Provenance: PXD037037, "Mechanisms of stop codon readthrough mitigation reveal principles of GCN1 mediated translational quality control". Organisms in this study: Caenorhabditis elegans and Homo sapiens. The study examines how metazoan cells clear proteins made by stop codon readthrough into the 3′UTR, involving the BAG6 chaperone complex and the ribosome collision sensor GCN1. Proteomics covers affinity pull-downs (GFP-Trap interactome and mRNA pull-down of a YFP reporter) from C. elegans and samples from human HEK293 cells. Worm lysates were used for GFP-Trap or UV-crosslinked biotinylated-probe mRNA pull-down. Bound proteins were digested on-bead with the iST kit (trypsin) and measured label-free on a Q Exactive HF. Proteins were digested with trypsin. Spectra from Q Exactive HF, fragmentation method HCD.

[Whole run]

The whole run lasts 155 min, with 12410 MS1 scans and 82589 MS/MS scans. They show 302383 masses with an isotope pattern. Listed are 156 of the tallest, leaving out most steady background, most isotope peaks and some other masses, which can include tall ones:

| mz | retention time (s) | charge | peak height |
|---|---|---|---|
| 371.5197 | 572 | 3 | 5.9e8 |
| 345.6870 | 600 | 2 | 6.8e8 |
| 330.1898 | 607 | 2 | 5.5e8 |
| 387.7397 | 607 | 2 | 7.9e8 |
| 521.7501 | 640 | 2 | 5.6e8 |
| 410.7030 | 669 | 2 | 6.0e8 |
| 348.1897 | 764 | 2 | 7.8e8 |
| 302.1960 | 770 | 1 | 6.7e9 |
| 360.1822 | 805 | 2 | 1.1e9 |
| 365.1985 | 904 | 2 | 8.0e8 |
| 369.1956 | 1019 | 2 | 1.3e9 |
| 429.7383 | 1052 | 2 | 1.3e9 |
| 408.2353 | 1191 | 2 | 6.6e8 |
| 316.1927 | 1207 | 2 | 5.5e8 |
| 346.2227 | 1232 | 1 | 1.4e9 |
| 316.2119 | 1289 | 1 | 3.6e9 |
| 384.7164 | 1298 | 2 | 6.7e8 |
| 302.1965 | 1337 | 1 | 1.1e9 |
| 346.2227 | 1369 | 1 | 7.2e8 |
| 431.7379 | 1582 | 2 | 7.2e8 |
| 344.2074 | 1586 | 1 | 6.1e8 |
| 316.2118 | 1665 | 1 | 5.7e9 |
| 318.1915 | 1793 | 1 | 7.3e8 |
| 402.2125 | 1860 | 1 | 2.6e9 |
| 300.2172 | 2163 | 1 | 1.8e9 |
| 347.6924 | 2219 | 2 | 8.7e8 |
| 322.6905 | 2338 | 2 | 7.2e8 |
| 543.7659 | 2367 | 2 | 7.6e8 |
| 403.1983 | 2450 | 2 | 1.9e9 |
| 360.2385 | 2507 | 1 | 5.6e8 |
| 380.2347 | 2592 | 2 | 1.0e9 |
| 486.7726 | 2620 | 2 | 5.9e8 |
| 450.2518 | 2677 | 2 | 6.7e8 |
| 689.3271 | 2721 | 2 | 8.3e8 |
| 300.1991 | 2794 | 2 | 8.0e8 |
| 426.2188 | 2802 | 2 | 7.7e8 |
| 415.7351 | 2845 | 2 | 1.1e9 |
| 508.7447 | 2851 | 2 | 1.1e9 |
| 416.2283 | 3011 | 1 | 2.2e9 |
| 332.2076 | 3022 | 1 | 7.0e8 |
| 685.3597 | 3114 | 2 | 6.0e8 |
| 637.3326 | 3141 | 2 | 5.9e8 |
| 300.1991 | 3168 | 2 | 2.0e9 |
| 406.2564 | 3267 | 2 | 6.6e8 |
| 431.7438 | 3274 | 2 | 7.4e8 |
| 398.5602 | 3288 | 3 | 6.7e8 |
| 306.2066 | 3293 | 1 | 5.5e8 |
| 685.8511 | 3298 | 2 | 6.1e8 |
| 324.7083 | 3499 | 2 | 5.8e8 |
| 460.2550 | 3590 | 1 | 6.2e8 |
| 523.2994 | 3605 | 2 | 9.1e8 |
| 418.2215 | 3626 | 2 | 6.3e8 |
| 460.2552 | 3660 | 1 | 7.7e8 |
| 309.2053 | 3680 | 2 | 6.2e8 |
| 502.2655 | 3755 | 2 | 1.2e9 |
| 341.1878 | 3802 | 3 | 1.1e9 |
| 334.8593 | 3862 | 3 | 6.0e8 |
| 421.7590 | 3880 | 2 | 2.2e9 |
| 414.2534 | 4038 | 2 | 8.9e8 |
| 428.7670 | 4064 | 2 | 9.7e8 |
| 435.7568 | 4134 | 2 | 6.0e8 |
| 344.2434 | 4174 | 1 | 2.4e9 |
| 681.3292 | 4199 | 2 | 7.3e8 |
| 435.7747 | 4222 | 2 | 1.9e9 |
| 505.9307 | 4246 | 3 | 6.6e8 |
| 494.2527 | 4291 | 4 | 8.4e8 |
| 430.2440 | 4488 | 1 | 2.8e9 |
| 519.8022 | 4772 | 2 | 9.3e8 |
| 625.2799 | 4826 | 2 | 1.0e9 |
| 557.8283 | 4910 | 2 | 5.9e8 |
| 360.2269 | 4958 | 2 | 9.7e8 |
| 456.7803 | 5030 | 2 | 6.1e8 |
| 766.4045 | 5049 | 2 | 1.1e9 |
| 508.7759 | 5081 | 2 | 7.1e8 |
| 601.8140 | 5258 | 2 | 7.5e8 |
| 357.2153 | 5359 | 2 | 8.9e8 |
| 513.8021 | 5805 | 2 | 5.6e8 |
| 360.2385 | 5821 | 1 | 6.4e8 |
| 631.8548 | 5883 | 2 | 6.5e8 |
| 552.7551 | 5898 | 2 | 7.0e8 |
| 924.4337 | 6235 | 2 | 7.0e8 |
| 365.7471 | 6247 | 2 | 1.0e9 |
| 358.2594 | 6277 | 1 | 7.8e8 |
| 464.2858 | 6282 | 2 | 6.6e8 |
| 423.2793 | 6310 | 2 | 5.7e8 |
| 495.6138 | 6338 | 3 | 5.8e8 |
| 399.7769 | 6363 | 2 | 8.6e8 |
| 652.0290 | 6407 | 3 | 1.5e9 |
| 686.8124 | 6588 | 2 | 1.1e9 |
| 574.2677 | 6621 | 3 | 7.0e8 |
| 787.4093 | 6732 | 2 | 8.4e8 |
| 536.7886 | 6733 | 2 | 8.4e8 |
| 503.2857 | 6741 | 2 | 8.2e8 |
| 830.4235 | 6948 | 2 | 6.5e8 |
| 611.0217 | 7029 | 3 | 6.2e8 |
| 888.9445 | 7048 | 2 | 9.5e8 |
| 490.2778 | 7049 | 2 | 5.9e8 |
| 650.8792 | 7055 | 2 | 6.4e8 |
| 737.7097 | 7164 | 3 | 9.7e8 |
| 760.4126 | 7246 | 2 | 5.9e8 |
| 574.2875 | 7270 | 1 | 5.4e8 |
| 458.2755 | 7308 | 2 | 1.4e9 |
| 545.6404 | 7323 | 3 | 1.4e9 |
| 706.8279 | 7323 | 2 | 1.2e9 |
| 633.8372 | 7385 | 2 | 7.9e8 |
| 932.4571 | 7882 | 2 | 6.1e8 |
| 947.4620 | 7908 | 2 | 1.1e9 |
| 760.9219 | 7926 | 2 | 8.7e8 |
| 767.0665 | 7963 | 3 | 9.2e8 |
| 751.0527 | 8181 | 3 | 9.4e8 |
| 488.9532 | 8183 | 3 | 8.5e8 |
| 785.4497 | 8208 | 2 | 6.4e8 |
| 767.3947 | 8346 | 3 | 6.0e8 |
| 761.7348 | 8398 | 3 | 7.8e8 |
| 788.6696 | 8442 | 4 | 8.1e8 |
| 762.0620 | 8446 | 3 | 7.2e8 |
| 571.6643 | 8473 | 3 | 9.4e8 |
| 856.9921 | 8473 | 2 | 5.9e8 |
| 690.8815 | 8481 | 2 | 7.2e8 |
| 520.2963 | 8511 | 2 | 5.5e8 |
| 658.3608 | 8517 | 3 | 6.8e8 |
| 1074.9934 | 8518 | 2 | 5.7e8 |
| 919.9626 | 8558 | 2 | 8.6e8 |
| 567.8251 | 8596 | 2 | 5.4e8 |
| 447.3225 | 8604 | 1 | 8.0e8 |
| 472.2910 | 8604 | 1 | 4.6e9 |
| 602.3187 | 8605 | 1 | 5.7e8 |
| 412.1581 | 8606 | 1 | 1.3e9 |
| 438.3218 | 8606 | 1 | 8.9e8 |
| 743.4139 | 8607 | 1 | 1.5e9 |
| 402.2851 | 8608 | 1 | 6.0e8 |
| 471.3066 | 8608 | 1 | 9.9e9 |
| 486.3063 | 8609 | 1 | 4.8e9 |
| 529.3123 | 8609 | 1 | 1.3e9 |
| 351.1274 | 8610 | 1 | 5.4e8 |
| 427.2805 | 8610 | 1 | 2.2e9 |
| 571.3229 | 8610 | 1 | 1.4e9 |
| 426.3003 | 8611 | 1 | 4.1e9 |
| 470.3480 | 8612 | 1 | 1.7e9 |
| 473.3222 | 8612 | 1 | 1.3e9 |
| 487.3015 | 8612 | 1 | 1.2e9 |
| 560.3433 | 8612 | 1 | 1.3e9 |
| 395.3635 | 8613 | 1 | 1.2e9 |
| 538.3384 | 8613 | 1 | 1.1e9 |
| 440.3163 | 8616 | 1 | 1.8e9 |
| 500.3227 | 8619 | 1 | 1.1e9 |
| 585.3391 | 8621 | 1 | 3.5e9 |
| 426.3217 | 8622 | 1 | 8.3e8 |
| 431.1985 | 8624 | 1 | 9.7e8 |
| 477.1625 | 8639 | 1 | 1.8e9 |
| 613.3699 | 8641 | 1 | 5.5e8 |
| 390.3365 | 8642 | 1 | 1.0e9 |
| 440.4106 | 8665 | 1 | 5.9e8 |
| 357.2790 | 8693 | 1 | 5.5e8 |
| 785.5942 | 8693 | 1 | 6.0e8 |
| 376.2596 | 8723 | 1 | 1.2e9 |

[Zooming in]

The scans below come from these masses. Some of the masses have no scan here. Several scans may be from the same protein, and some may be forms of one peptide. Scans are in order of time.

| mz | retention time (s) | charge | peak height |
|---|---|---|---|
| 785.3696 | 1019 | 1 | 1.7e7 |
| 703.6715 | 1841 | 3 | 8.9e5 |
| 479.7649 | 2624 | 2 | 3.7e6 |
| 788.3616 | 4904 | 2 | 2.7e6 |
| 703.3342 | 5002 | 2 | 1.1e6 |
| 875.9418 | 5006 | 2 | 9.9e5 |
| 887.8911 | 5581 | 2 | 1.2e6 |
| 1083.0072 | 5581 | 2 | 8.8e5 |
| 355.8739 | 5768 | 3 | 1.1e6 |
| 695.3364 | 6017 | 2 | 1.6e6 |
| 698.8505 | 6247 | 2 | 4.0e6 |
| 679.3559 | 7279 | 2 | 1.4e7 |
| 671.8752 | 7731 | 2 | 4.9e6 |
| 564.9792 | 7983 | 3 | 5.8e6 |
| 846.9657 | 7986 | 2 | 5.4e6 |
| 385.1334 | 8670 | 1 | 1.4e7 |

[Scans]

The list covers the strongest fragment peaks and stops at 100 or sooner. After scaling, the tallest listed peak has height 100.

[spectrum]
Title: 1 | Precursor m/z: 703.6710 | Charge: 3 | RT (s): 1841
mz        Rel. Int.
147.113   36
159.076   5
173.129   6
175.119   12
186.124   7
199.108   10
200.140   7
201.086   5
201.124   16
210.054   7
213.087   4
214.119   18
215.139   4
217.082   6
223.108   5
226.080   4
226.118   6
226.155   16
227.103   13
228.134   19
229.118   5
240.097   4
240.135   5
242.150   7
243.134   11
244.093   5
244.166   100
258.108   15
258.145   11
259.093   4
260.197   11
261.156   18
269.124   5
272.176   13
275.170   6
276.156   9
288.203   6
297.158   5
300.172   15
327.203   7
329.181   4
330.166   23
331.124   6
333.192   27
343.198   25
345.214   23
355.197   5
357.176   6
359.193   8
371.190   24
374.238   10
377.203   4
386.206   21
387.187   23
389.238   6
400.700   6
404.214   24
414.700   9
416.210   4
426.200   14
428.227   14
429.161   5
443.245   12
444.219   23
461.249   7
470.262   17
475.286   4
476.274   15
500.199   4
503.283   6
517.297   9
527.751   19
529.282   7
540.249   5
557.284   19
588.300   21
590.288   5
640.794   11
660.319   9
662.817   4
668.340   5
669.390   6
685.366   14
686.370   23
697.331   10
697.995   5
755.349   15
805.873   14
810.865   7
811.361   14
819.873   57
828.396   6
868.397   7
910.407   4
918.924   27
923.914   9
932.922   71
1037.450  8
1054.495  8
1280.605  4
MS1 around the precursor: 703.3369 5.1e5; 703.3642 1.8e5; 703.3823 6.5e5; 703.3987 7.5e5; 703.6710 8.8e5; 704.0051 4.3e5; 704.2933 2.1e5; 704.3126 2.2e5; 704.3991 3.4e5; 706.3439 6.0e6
Interpreted peaks: nothing assigned
Sequence: unknown

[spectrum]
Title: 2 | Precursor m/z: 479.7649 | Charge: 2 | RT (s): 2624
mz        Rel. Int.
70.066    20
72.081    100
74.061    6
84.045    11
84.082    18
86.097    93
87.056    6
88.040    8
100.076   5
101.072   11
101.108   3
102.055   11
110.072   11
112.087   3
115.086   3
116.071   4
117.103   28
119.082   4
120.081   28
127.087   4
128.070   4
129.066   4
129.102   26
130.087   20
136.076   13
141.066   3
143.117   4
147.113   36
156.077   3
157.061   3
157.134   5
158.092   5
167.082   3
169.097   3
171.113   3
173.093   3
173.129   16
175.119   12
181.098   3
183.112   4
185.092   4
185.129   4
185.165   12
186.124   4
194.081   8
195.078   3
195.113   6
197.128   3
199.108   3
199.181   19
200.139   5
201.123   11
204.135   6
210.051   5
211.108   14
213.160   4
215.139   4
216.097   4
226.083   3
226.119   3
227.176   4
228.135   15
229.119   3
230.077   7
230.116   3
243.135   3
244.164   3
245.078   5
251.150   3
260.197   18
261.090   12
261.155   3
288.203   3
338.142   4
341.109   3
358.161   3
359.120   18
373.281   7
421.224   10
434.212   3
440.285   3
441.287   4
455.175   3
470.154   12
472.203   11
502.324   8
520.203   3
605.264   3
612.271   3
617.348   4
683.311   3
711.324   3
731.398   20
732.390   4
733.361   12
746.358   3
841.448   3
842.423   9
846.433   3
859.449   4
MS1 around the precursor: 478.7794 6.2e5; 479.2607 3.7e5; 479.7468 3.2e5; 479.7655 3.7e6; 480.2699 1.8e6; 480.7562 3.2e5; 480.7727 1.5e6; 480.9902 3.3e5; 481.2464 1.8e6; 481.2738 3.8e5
Interpreted peaks:
immonium V 72.081
immonium L/I 86.097
y1 147.113
y1-H2O 129.102
y6 731.398
y1-NH3 130.087
int(NDE) 359.120
immonium K-NH3 84.082
y2 260.197
b2 228.135
b2-NH3 211.108
immonium Q 101.072
immonium E 102.055
int(NDEL) 472.203
immonium E-H2O 84.045
y7-H2O++ 421.224
y7-NH3 842.423
immonium D 88.040
y4 502.324
y3 373.281
immonium N 87.056
a2 200.139
y5 617.348
y7 859.449
int(NDE-H2O) 341.109
y7-H2O 841.448
int(DEL) 358.161
immonium K 101.108
Sequence: VQNDELLK (99%)

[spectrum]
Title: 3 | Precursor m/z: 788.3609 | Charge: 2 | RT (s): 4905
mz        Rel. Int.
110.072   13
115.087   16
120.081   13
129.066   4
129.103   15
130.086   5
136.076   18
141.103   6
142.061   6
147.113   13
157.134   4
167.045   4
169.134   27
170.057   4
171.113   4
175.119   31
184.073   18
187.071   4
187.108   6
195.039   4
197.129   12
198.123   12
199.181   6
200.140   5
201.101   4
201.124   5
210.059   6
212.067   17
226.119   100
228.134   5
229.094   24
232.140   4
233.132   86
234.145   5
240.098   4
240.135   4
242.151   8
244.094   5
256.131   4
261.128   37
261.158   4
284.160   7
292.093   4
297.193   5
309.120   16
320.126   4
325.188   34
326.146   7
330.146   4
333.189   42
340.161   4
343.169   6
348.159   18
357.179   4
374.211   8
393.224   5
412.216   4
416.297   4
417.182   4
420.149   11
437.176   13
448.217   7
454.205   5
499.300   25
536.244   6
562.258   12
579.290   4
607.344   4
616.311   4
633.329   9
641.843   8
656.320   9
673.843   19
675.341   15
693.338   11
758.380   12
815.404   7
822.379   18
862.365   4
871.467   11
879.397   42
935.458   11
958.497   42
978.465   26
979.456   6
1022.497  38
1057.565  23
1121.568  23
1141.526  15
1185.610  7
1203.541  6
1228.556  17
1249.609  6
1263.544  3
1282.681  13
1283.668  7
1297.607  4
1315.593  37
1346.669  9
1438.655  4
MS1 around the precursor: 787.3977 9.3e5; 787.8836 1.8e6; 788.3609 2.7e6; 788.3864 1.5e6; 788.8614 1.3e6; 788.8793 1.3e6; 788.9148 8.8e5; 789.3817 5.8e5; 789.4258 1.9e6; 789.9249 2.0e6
Interpreted peaks:
a2 233.132
y8 879.397
b2 261.128
y12 1315.593
y1 175.119
y9 978.465
immonium Y 136.076
b3 348.159
y7 822.379
y11 1228.556
y10 1141.526
immonium F 120.081
b2-CH4SO 197.129
y5-NH3 562.258
y6 693.338
b6-CH4SO 633.329
b3-CH4SO 284.160
y3 393.224
y8-NH3 862.365
b3-H2O 330.146
b4-H2O 417.182
y5 579.290
Sequence: M(ox)ISSYVGENGEFAR (99%)
Probable second peptide in the scan: NNPQVSLM(ox)LNDGTR, 2+, precursor 787.88. Ions: b2 229.094, b3 326.146, y3 333.189, y4 448.217, b4 454.205, y6 675.341, y8 935.458, y9 1022.497, y10 1121.568, y12 1346.669

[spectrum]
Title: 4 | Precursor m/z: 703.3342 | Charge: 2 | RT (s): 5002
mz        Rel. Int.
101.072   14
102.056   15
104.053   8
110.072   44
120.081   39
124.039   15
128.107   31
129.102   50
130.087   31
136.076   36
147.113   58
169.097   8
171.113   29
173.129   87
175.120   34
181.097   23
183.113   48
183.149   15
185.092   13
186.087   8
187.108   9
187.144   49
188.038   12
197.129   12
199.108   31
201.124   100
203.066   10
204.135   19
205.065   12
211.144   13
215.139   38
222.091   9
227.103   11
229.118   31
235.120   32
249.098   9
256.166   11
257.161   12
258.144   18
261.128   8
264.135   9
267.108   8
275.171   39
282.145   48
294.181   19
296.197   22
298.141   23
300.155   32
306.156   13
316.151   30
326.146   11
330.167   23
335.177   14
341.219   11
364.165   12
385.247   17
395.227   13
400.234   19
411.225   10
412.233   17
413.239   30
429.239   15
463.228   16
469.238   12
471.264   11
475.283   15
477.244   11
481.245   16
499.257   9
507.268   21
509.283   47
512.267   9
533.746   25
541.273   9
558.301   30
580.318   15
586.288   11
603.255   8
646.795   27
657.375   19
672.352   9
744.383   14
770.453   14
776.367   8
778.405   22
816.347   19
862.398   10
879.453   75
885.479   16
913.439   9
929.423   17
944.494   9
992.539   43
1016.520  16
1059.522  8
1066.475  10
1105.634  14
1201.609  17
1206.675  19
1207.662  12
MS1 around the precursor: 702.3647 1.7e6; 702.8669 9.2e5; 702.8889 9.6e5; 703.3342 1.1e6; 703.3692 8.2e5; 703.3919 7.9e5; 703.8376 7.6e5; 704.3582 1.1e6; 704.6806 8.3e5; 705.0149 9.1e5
Interpreted peaks:
y1 175.120
y6 558.301
y4 400.234
y7 657.375
y13 1201.609
y9 885.479
y10 1016.520
y8 770.453
b2 205.065
y5 471.264
b5-CH4SO 326.146
y6-NH3 541.273
immonium M 104.053
Sequence: GM(ox)GGAMDLVSAPGAR (90%)

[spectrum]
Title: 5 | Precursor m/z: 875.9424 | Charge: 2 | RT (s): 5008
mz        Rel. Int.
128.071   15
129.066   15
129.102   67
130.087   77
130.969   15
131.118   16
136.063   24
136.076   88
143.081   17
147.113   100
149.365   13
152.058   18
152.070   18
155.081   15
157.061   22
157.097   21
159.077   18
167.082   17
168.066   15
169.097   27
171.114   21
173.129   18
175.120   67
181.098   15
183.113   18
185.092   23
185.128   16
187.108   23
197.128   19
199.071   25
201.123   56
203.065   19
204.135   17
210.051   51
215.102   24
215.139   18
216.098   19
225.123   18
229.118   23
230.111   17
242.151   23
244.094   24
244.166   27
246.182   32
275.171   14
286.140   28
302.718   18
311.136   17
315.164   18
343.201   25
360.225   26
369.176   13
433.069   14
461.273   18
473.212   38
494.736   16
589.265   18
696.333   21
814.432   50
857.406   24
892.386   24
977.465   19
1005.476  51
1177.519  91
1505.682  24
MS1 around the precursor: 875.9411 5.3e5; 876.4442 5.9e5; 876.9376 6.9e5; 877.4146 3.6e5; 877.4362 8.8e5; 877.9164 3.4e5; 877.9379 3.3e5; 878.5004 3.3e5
Interpreted peaks:
y1 147.113
b10 1177.519
immonium Y 136.076
y1-NH3 130.087
y1-H2O 129.102
b8 1005.476
b4 473.212
y2 246.182
int(LGD) 286.140
y3 360.225
y3-NH3 343.201
b7 892.386
b12++ 696.333
y4 461.273
b10++ 589.265
int(TNV) 315.164
Sequence: SRNDQQYLGDLTNVK (99%)

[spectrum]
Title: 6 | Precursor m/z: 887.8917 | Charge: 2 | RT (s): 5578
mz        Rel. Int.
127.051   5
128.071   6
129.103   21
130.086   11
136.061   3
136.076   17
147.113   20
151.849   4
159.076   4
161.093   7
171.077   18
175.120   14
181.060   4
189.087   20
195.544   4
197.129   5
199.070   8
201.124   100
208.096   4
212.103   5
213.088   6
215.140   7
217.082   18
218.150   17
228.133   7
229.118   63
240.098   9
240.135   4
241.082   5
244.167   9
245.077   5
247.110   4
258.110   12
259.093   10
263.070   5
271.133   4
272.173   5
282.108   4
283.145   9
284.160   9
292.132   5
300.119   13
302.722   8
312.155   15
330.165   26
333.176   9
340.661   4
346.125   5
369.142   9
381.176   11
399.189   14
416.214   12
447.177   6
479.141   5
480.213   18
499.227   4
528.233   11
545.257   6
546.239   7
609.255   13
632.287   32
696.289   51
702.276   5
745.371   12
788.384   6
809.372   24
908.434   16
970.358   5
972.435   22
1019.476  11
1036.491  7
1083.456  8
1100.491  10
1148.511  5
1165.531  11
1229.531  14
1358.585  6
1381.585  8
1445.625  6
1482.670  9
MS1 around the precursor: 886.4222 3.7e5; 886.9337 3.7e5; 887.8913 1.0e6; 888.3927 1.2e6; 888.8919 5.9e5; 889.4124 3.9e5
Interpreted peaks:
a2 201.124
b2 229.118
y6 696.289
y6-CH4SO 632.287
b3 330.165
y7 809.372
y8 972.435
y1-H2O 129.103
y1 147.113
int(TS) 189.087
int(SE) 217.082
y4 480.213
int(TS-H2O) 171.077
y2 218.150
immonium Y 136.076
y8-CH4SO 908.434
b3-H2O 312.155
y10 1229.531
b4-H2O 399.189
y5 609.255
y7-CH4SO 745.371
y4-CH4SO 416.214
int(EQ) 258.110
y1-NH3 130.086
y10-CH4SO 1165.531
b5-H2O 528.233
int(EE) 259.093
y9 1100.491
y13-CH4SO 1482.670
y3 333.176
int(EQ-H2O) 240.098
y9-NH3 1083.456
int(SE-H2O) 199.070
int(LT) 215.140
b5 546.239
y9-CH4SO 1036.491
int(TS-CO) 161.093
y5-CH4SO 545.257
y11 1358.585
y12 1445.625
b10-H2O 1148.511
int(EE-H2O) 241.082
int(SEE) 346.125
int(SEM(ox)D) 479.141
int(QY) 292.132
int(M(ox)D) 263.070
int(LT-H2O) 197.129
Sequence: DLTSEEQYISEM(ox)DAK (99%)

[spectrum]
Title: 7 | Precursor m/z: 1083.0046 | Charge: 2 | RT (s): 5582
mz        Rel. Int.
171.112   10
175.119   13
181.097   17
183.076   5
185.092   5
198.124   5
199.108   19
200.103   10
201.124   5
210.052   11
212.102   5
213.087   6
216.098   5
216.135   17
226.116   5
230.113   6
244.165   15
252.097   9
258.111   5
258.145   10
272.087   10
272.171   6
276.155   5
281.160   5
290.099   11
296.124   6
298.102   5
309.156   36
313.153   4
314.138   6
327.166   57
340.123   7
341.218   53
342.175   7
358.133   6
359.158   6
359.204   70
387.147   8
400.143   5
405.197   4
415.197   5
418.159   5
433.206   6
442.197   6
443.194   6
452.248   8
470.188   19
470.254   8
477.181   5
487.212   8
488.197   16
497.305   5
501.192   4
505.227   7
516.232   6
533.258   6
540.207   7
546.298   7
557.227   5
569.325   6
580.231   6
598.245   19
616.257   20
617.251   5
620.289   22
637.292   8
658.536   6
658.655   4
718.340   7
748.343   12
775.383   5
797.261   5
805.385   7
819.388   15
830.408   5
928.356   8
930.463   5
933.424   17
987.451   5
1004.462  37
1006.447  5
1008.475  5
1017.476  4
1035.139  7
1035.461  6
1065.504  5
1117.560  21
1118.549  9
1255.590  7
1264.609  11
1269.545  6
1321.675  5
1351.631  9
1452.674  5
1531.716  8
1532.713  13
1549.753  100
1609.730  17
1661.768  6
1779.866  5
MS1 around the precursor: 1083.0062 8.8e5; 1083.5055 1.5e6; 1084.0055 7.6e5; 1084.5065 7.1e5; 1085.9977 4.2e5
Interpreted peaks:
y14 1549.753
int(PTQ) 327.166
y9 1004.462
int(PTQ-H2O) 309.156
y5 620.289
y10 1117.560
b6 616.257
b5-H2O 470.188
b6-H2O 598.245
y8 933.424
b5 488.197
y7 819.388
y14-NH3 1532.713
y6 748.343
b3 290.099
y11 1264.609
y2-H2O 258.145
b3-H2O 272.087
y12 1351.631
b4 387.147
y14-H2O 1531.716
y13-NH3++ 718.340
a4 359.158
int(PTSF) 433.206
y4 533.258
y4-NH3 516.232
y9-NH3 987.451
y13 1452.674
y14++ 775.383
y2 276.155
y15-H2O++ 830.408
y3 405.197
Sequence: SSDPTQPTSFIANAQSQEEK (99%)

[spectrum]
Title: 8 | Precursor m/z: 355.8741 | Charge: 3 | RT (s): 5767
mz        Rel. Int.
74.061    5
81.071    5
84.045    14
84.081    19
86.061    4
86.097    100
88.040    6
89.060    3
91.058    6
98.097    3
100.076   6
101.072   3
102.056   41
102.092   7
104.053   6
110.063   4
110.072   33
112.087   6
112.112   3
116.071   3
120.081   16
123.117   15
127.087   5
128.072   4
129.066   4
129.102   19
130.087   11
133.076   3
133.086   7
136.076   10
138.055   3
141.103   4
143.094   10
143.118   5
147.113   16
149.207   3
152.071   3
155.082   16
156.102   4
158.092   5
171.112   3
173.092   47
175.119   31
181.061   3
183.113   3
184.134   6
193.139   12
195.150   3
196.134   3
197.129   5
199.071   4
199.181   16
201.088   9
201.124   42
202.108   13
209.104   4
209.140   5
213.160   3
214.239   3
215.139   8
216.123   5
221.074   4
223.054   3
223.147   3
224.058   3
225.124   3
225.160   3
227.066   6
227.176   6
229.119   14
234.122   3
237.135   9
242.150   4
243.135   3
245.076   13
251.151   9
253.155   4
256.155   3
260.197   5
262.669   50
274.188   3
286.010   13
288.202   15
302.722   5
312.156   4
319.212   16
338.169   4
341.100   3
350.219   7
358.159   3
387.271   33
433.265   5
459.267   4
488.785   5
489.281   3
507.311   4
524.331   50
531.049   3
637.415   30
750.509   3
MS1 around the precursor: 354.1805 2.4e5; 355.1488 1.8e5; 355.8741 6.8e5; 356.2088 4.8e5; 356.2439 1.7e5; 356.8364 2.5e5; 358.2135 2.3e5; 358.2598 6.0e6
Interpreted peaks:
immonium L/I 86.097
y4++ 262.669
y4 524.331
a2 173.092
int(DI-CO) 201.124
immonium E 102.056
y3 387.271
immonium H 110.072
y1 175.119
y5 637.415
y5++ 319.212
int(IL-CO) 199.181
y2 288.202
immonium E-H2O 84.045
int(DI) 229.119
int(ED) 245.076
int(HV) 237.135
int(LH) 251.151
b2 201.088
int(LHV) 350.219
int(IL) 227.176
int(ED-H2O) 227.066
immonium R-NH3 112.087
immonium D 88.040
y1-NH3 158.092
y8-H2O++ 488.785
int(HV-CO) 209.140
y7++ 433.265
int(VL) 213.160
int(EDI) 358.159
Sequence: AEDILHVLR (99%)

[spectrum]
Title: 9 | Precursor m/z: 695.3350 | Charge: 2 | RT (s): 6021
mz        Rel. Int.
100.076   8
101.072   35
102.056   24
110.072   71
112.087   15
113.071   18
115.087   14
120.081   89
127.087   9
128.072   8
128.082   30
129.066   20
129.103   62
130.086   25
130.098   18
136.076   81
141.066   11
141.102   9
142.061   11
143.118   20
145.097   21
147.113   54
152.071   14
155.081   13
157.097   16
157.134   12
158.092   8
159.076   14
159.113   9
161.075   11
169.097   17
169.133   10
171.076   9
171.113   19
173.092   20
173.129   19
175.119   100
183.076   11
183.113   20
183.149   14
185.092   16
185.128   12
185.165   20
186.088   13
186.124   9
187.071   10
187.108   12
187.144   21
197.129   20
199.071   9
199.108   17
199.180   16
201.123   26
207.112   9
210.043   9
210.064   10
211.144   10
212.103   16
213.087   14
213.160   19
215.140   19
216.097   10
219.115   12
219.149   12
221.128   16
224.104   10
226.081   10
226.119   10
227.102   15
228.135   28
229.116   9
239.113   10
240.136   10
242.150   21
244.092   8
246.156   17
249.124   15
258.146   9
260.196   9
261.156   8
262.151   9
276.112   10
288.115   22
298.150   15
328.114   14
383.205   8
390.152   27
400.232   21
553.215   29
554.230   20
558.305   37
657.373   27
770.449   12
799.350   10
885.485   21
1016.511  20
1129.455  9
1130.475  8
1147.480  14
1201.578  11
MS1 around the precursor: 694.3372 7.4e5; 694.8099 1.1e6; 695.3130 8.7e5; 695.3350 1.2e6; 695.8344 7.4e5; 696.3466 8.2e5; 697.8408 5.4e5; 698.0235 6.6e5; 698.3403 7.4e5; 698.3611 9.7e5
Against scan 4, this peptide measures about 16.00 Da lighter. The peaks in common include that scan's y1, y4, y6, y7, y8, y9 and y10.
Interpreted peaks:
y1 175.119
y6 558.305
y7 657.373
y4 400.232
y9 885.485
y10 1016.511
y2 246.156
immonium R-NH3 112.087
y8 770.449
a2 161.075
y13 1201.578
y4-NH3 383.205
y1-NH3 158.092
Sequence: GMGGAMDLVSAPGAR (99%)

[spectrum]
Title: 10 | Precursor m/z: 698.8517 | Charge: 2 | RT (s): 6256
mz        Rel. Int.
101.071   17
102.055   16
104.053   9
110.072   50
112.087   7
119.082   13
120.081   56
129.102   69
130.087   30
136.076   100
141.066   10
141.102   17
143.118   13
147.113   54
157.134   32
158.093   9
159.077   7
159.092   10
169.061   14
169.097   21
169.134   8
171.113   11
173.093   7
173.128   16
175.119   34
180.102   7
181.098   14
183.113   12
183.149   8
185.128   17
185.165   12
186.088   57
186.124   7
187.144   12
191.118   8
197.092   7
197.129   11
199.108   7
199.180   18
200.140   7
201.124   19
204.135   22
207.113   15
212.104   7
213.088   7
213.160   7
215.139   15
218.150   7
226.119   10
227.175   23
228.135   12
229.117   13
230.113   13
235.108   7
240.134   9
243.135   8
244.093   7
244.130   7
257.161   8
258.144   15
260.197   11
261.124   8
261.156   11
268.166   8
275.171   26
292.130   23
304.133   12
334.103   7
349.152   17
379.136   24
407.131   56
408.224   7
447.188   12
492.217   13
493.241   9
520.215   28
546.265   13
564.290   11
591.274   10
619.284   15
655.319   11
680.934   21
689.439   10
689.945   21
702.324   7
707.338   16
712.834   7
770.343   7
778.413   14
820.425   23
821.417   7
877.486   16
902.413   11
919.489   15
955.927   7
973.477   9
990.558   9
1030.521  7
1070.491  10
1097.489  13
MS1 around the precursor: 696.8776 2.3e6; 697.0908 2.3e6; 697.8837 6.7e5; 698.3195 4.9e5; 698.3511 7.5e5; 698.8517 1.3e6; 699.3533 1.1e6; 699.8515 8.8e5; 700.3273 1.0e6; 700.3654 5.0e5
Interpreted peaks:
y1-H2O 129.102
b4 407.131
y1 147.113
immonium H 110.072
y1-NH3 130.087
b5 520.215
y3 275.171
a4 379.136
y2 204.135
y9 877.486
b6 619.284
y3-NH3 258.144
y8 778.413
a5 492.217
y6-H2O 546.265
b10-H2O 973.477
y10 990.558
immonium M 104.053
y5 493.241
y3-H2O 257.161
y2-H2O 186.124
b7-H2O 702.324
Sequence: DN(-nh3)GHLVTIASMAGK (70%)

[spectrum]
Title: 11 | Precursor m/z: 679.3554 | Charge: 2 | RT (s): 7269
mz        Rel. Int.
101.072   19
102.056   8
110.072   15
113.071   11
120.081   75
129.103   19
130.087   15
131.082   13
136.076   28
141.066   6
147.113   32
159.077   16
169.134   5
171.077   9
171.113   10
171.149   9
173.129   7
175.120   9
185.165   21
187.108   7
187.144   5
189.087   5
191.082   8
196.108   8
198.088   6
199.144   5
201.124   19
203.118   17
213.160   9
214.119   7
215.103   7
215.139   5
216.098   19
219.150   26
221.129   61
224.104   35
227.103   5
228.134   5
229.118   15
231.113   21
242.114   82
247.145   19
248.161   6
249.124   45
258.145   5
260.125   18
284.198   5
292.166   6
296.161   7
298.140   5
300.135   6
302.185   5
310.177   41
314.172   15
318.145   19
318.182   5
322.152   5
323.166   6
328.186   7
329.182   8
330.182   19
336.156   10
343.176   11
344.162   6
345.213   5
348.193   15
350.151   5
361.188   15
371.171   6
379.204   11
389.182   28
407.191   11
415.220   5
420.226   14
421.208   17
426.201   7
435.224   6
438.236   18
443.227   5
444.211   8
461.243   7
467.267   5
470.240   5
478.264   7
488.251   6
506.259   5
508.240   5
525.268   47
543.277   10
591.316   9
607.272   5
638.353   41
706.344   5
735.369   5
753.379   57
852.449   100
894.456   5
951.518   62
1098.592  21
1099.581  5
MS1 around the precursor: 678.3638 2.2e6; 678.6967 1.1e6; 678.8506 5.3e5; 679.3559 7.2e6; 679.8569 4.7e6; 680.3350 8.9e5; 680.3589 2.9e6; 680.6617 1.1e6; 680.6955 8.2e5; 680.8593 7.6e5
Interpreted peaks:
y7 852.449
b3-H2O 242.114
immonium F 120.081
y8 951.518
int(TF-CO) 221.129
y6 753.379
y4 525.268
int(TF) 249.124
y2 310.177
y5 638.353
y1 147.113
b4-H2O 389.182
immonium Y 136.076
int(FV-CO) 219.150
int(TF-H2O) 231.113
y9 1098.592
int(SQ) 216.098
int(STF-H2O) 318.145
int(TFV-H2O) 330.182
int(LS) 201.124
y1-H2O 129.103
int(FV) 247.145
immonium Q 101.072
b3 260.125
y3 438.236
y3-NH3 421.208
b2 159.077
int(DL) 229.118
int(VVD) 314.172
y1-NH3 130.087
int(TFV) 348.193
y3-H2O 420.226
a2 131.082
b4 407.191
int(STF) 336.156
int(ST-H2O) 171.077
y10-H2O++ 591.316
int(VV-CO) 171.149
int(DLSQ) 444.211
int(LSQ) 329.182
int(VD) 215.103
int(VDL) 328.186
int(LS-CO) 173.129
int(VD-CO) 187.108
int(FVVD) 461.243
a5 478.264
int(SQ-H2O) 198.088
b2-H2O 141.066
int(STFV) 435.224
y2-H2O 292.166
b5-H2O 488.251
int(VV) 199.144
y4-NH3 508.240
int(VDLS) 415.220
b5 506.259
int(ST) 189.087
y6-H2O 735.369
Sequence: ASTFVVDLSQYK (99%)

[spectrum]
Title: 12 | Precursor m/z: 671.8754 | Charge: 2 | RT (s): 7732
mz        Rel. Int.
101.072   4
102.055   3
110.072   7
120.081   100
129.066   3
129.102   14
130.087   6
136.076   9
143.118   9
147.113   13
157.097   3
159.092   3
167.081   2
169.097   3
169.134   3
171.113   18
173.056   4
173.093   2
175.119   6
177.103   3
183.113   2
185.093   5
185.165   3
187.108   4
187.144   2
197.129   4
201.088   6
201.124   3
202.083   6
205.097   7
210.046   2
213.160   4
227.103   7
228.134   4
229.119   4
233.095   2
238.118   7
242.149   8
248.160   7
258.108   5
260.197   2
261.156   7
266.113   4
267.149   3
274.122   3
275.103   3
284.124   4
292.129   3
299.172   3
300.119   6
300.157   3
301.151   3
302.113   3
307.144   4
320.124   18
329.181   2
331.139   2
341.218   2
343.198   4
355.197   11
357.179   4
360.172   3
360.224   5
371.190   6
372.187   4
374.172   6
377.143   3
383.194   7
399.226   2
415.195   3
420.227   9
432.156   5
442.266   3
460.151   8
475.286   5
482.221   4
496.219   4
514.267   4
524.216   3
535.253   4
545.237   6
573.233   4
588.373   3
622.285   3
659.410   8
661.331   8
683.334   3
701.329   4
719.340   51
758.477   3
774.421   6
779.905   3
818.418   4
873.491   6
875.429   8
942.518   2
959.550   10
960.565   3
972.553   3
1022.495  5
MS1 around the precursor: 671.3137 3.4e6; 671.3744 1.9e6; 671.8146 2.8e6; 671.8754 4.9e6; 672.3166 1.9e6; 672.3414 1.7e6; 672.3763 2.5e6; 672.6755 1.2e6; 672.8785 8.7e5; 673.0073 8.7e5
Interpreted peaks:
b2 171.113
y1-H2O 129.102
y1 147.113
a2 143.118
b3 242.149
y5 661.331
y2 261.156
y7 873.491
y1-NH3 130.087
b4 371.190
y6 774.421
y3 360.224
y3-NH3 343.198
immonium E 102.055
immonium W 159.092
y8 972.553
Sequence: LGAEVVIWDVNK (99%)
Probable second peptide in the scan: DGFFGVPSDC(cam)LK, 2+, precursor 671.31. Ions: b2 173.056, y2 260.197, b3 320.124, y3 420.227, b5 524.216, y4 535.253, y5 622.285, y6 719.340, y8 875.429, y9 1022.495

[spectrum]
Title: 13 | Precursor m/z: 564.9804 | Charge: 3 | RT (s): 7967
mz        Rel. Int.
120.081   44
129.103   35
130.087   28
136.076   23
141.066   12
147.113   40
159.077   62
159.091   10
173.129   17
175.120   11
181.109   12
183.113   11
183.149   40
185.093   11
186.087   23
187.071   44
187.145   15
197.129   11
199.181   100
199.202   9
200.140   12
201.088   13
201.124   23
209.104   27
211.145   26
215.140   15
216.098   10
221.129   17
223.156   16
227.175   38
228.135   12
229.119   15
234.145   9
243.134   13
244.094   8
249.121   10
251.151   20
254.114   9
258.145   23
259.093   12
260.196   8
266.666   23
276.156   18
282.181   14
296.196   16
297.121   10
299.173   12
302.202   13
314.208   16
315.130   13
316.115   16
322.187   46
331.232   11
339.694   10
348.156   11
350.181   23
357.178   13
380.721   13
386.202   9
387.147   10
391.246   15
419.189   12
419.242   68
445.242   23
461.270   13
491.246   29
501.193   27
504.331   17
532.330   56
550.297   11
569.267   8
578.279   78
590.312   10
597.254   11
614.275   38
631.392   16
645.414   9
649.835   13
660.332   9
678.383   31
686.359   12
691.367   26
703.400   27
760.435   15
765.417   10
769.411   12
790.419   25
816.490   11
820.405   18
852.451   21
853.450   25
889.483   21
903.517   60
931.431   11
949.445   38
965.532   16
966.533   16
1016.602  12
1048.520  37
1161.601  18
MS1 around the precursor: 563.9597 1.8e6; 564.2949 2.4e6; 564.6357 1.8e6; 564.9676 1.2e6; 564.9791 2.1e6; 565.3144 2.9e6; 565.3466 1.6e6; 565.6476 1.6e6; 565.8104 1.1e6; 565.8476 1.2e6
Interpreted peaks:
y5 578.279
int(PIAH) 419.242
b5 532.330
int(IAH) 322.187
a2 183.149
y1 147.113
y8 949.445
y9 1048.520
y1-H2O 129.103
y4 491.246
y1-NH3 130.087
b2 211.145
y6 691.367
y14++ 790.419
b5++ 266.666
y2-H2O 258.145
y2 276.156
y10 1161.601
y7 820.405
a5 504.331
b6-H2O++ 314.208
int(PIAHIV) 631.392
int(PIA) 282.181
y11++ 649.835
y8-H2O 931.431
b6 645.414
y3-H2O 386.202
Sequence: IPIAHIVEEISSQEK (99%)

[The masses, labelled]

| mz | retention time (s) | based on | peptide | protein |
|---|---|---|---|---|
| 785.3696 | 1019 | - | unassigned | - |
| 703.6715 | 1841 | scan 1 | unassigned | - |
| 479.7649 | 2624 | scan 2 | VQNDELLK | mbd-2 |
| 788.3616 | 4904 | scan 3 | M(ox)ISSYVGENGEFAR | C05C10.3 |
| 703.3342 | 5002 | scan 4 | GM(ox)GGAMDLVSAPGAR | C05C10.3 |
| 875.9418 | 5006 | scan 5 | SRNDQQYLGDLTNVK | chat-1 |
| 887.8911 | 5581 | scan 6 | DLTSEEQYISEM(ox)DAK | acly-1 |
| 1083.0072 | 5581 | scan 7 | SSDPTQPTSFIANAQSQEEK | unc-73 |
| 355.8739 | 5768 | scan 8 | AEDILHVLR | unc-73 |
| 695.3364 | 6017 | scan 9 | GMGGAMDLVSAPGAR | C05C10.3 |
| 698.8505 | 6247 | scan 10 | DN(-nh3)GHLVTIASMAGK (uncertain) | dhs-19, if the peptide is right |
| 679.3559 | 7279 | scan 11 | ASTFVVDLSQYK | dhs-19 |
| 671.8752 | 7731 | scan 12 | LGAEVVIWDVNK | dhs-19 |
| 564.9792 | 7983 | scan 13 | IPIAHIVEEISSQEK | mbd-2 |
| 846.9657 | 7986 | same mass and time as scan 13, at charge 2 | IPIAHIVEEISSQEK | mbd-2 |
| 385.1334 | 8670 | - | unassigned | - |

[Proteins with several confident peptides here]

- Scans 2 and 13: 2 peptides of Methyl-CpG binding protein 2/3 C-terminal domain-containing protein (mbd-2, G5ECR1). These scans cover residues 61-68 and 179-193 of its 210 residues.
- Scans 3, 4 and 9: 2 peptides of Probable succinyl-CoA:3-ketoacid coenzyme A transferase, mitochondrial (C05C10.3, Q09450). These scans cover residues 108-121 and 420-434 of its 521 residues.
- Scans 7 and 8: 2 peptides of CRAL-TRIO domain-containing protein (unc-73, O61528). These scans cover residues 12-20 and 2082-2101 of its 2488 residues.
- Scans 11 and 12: 2 peptides of DeHydrogenases, Short chain (dhs-19, Q22392). These scans cover residues 62-73 and 90-101 of its 307 residues. Scan 10 may belong here too.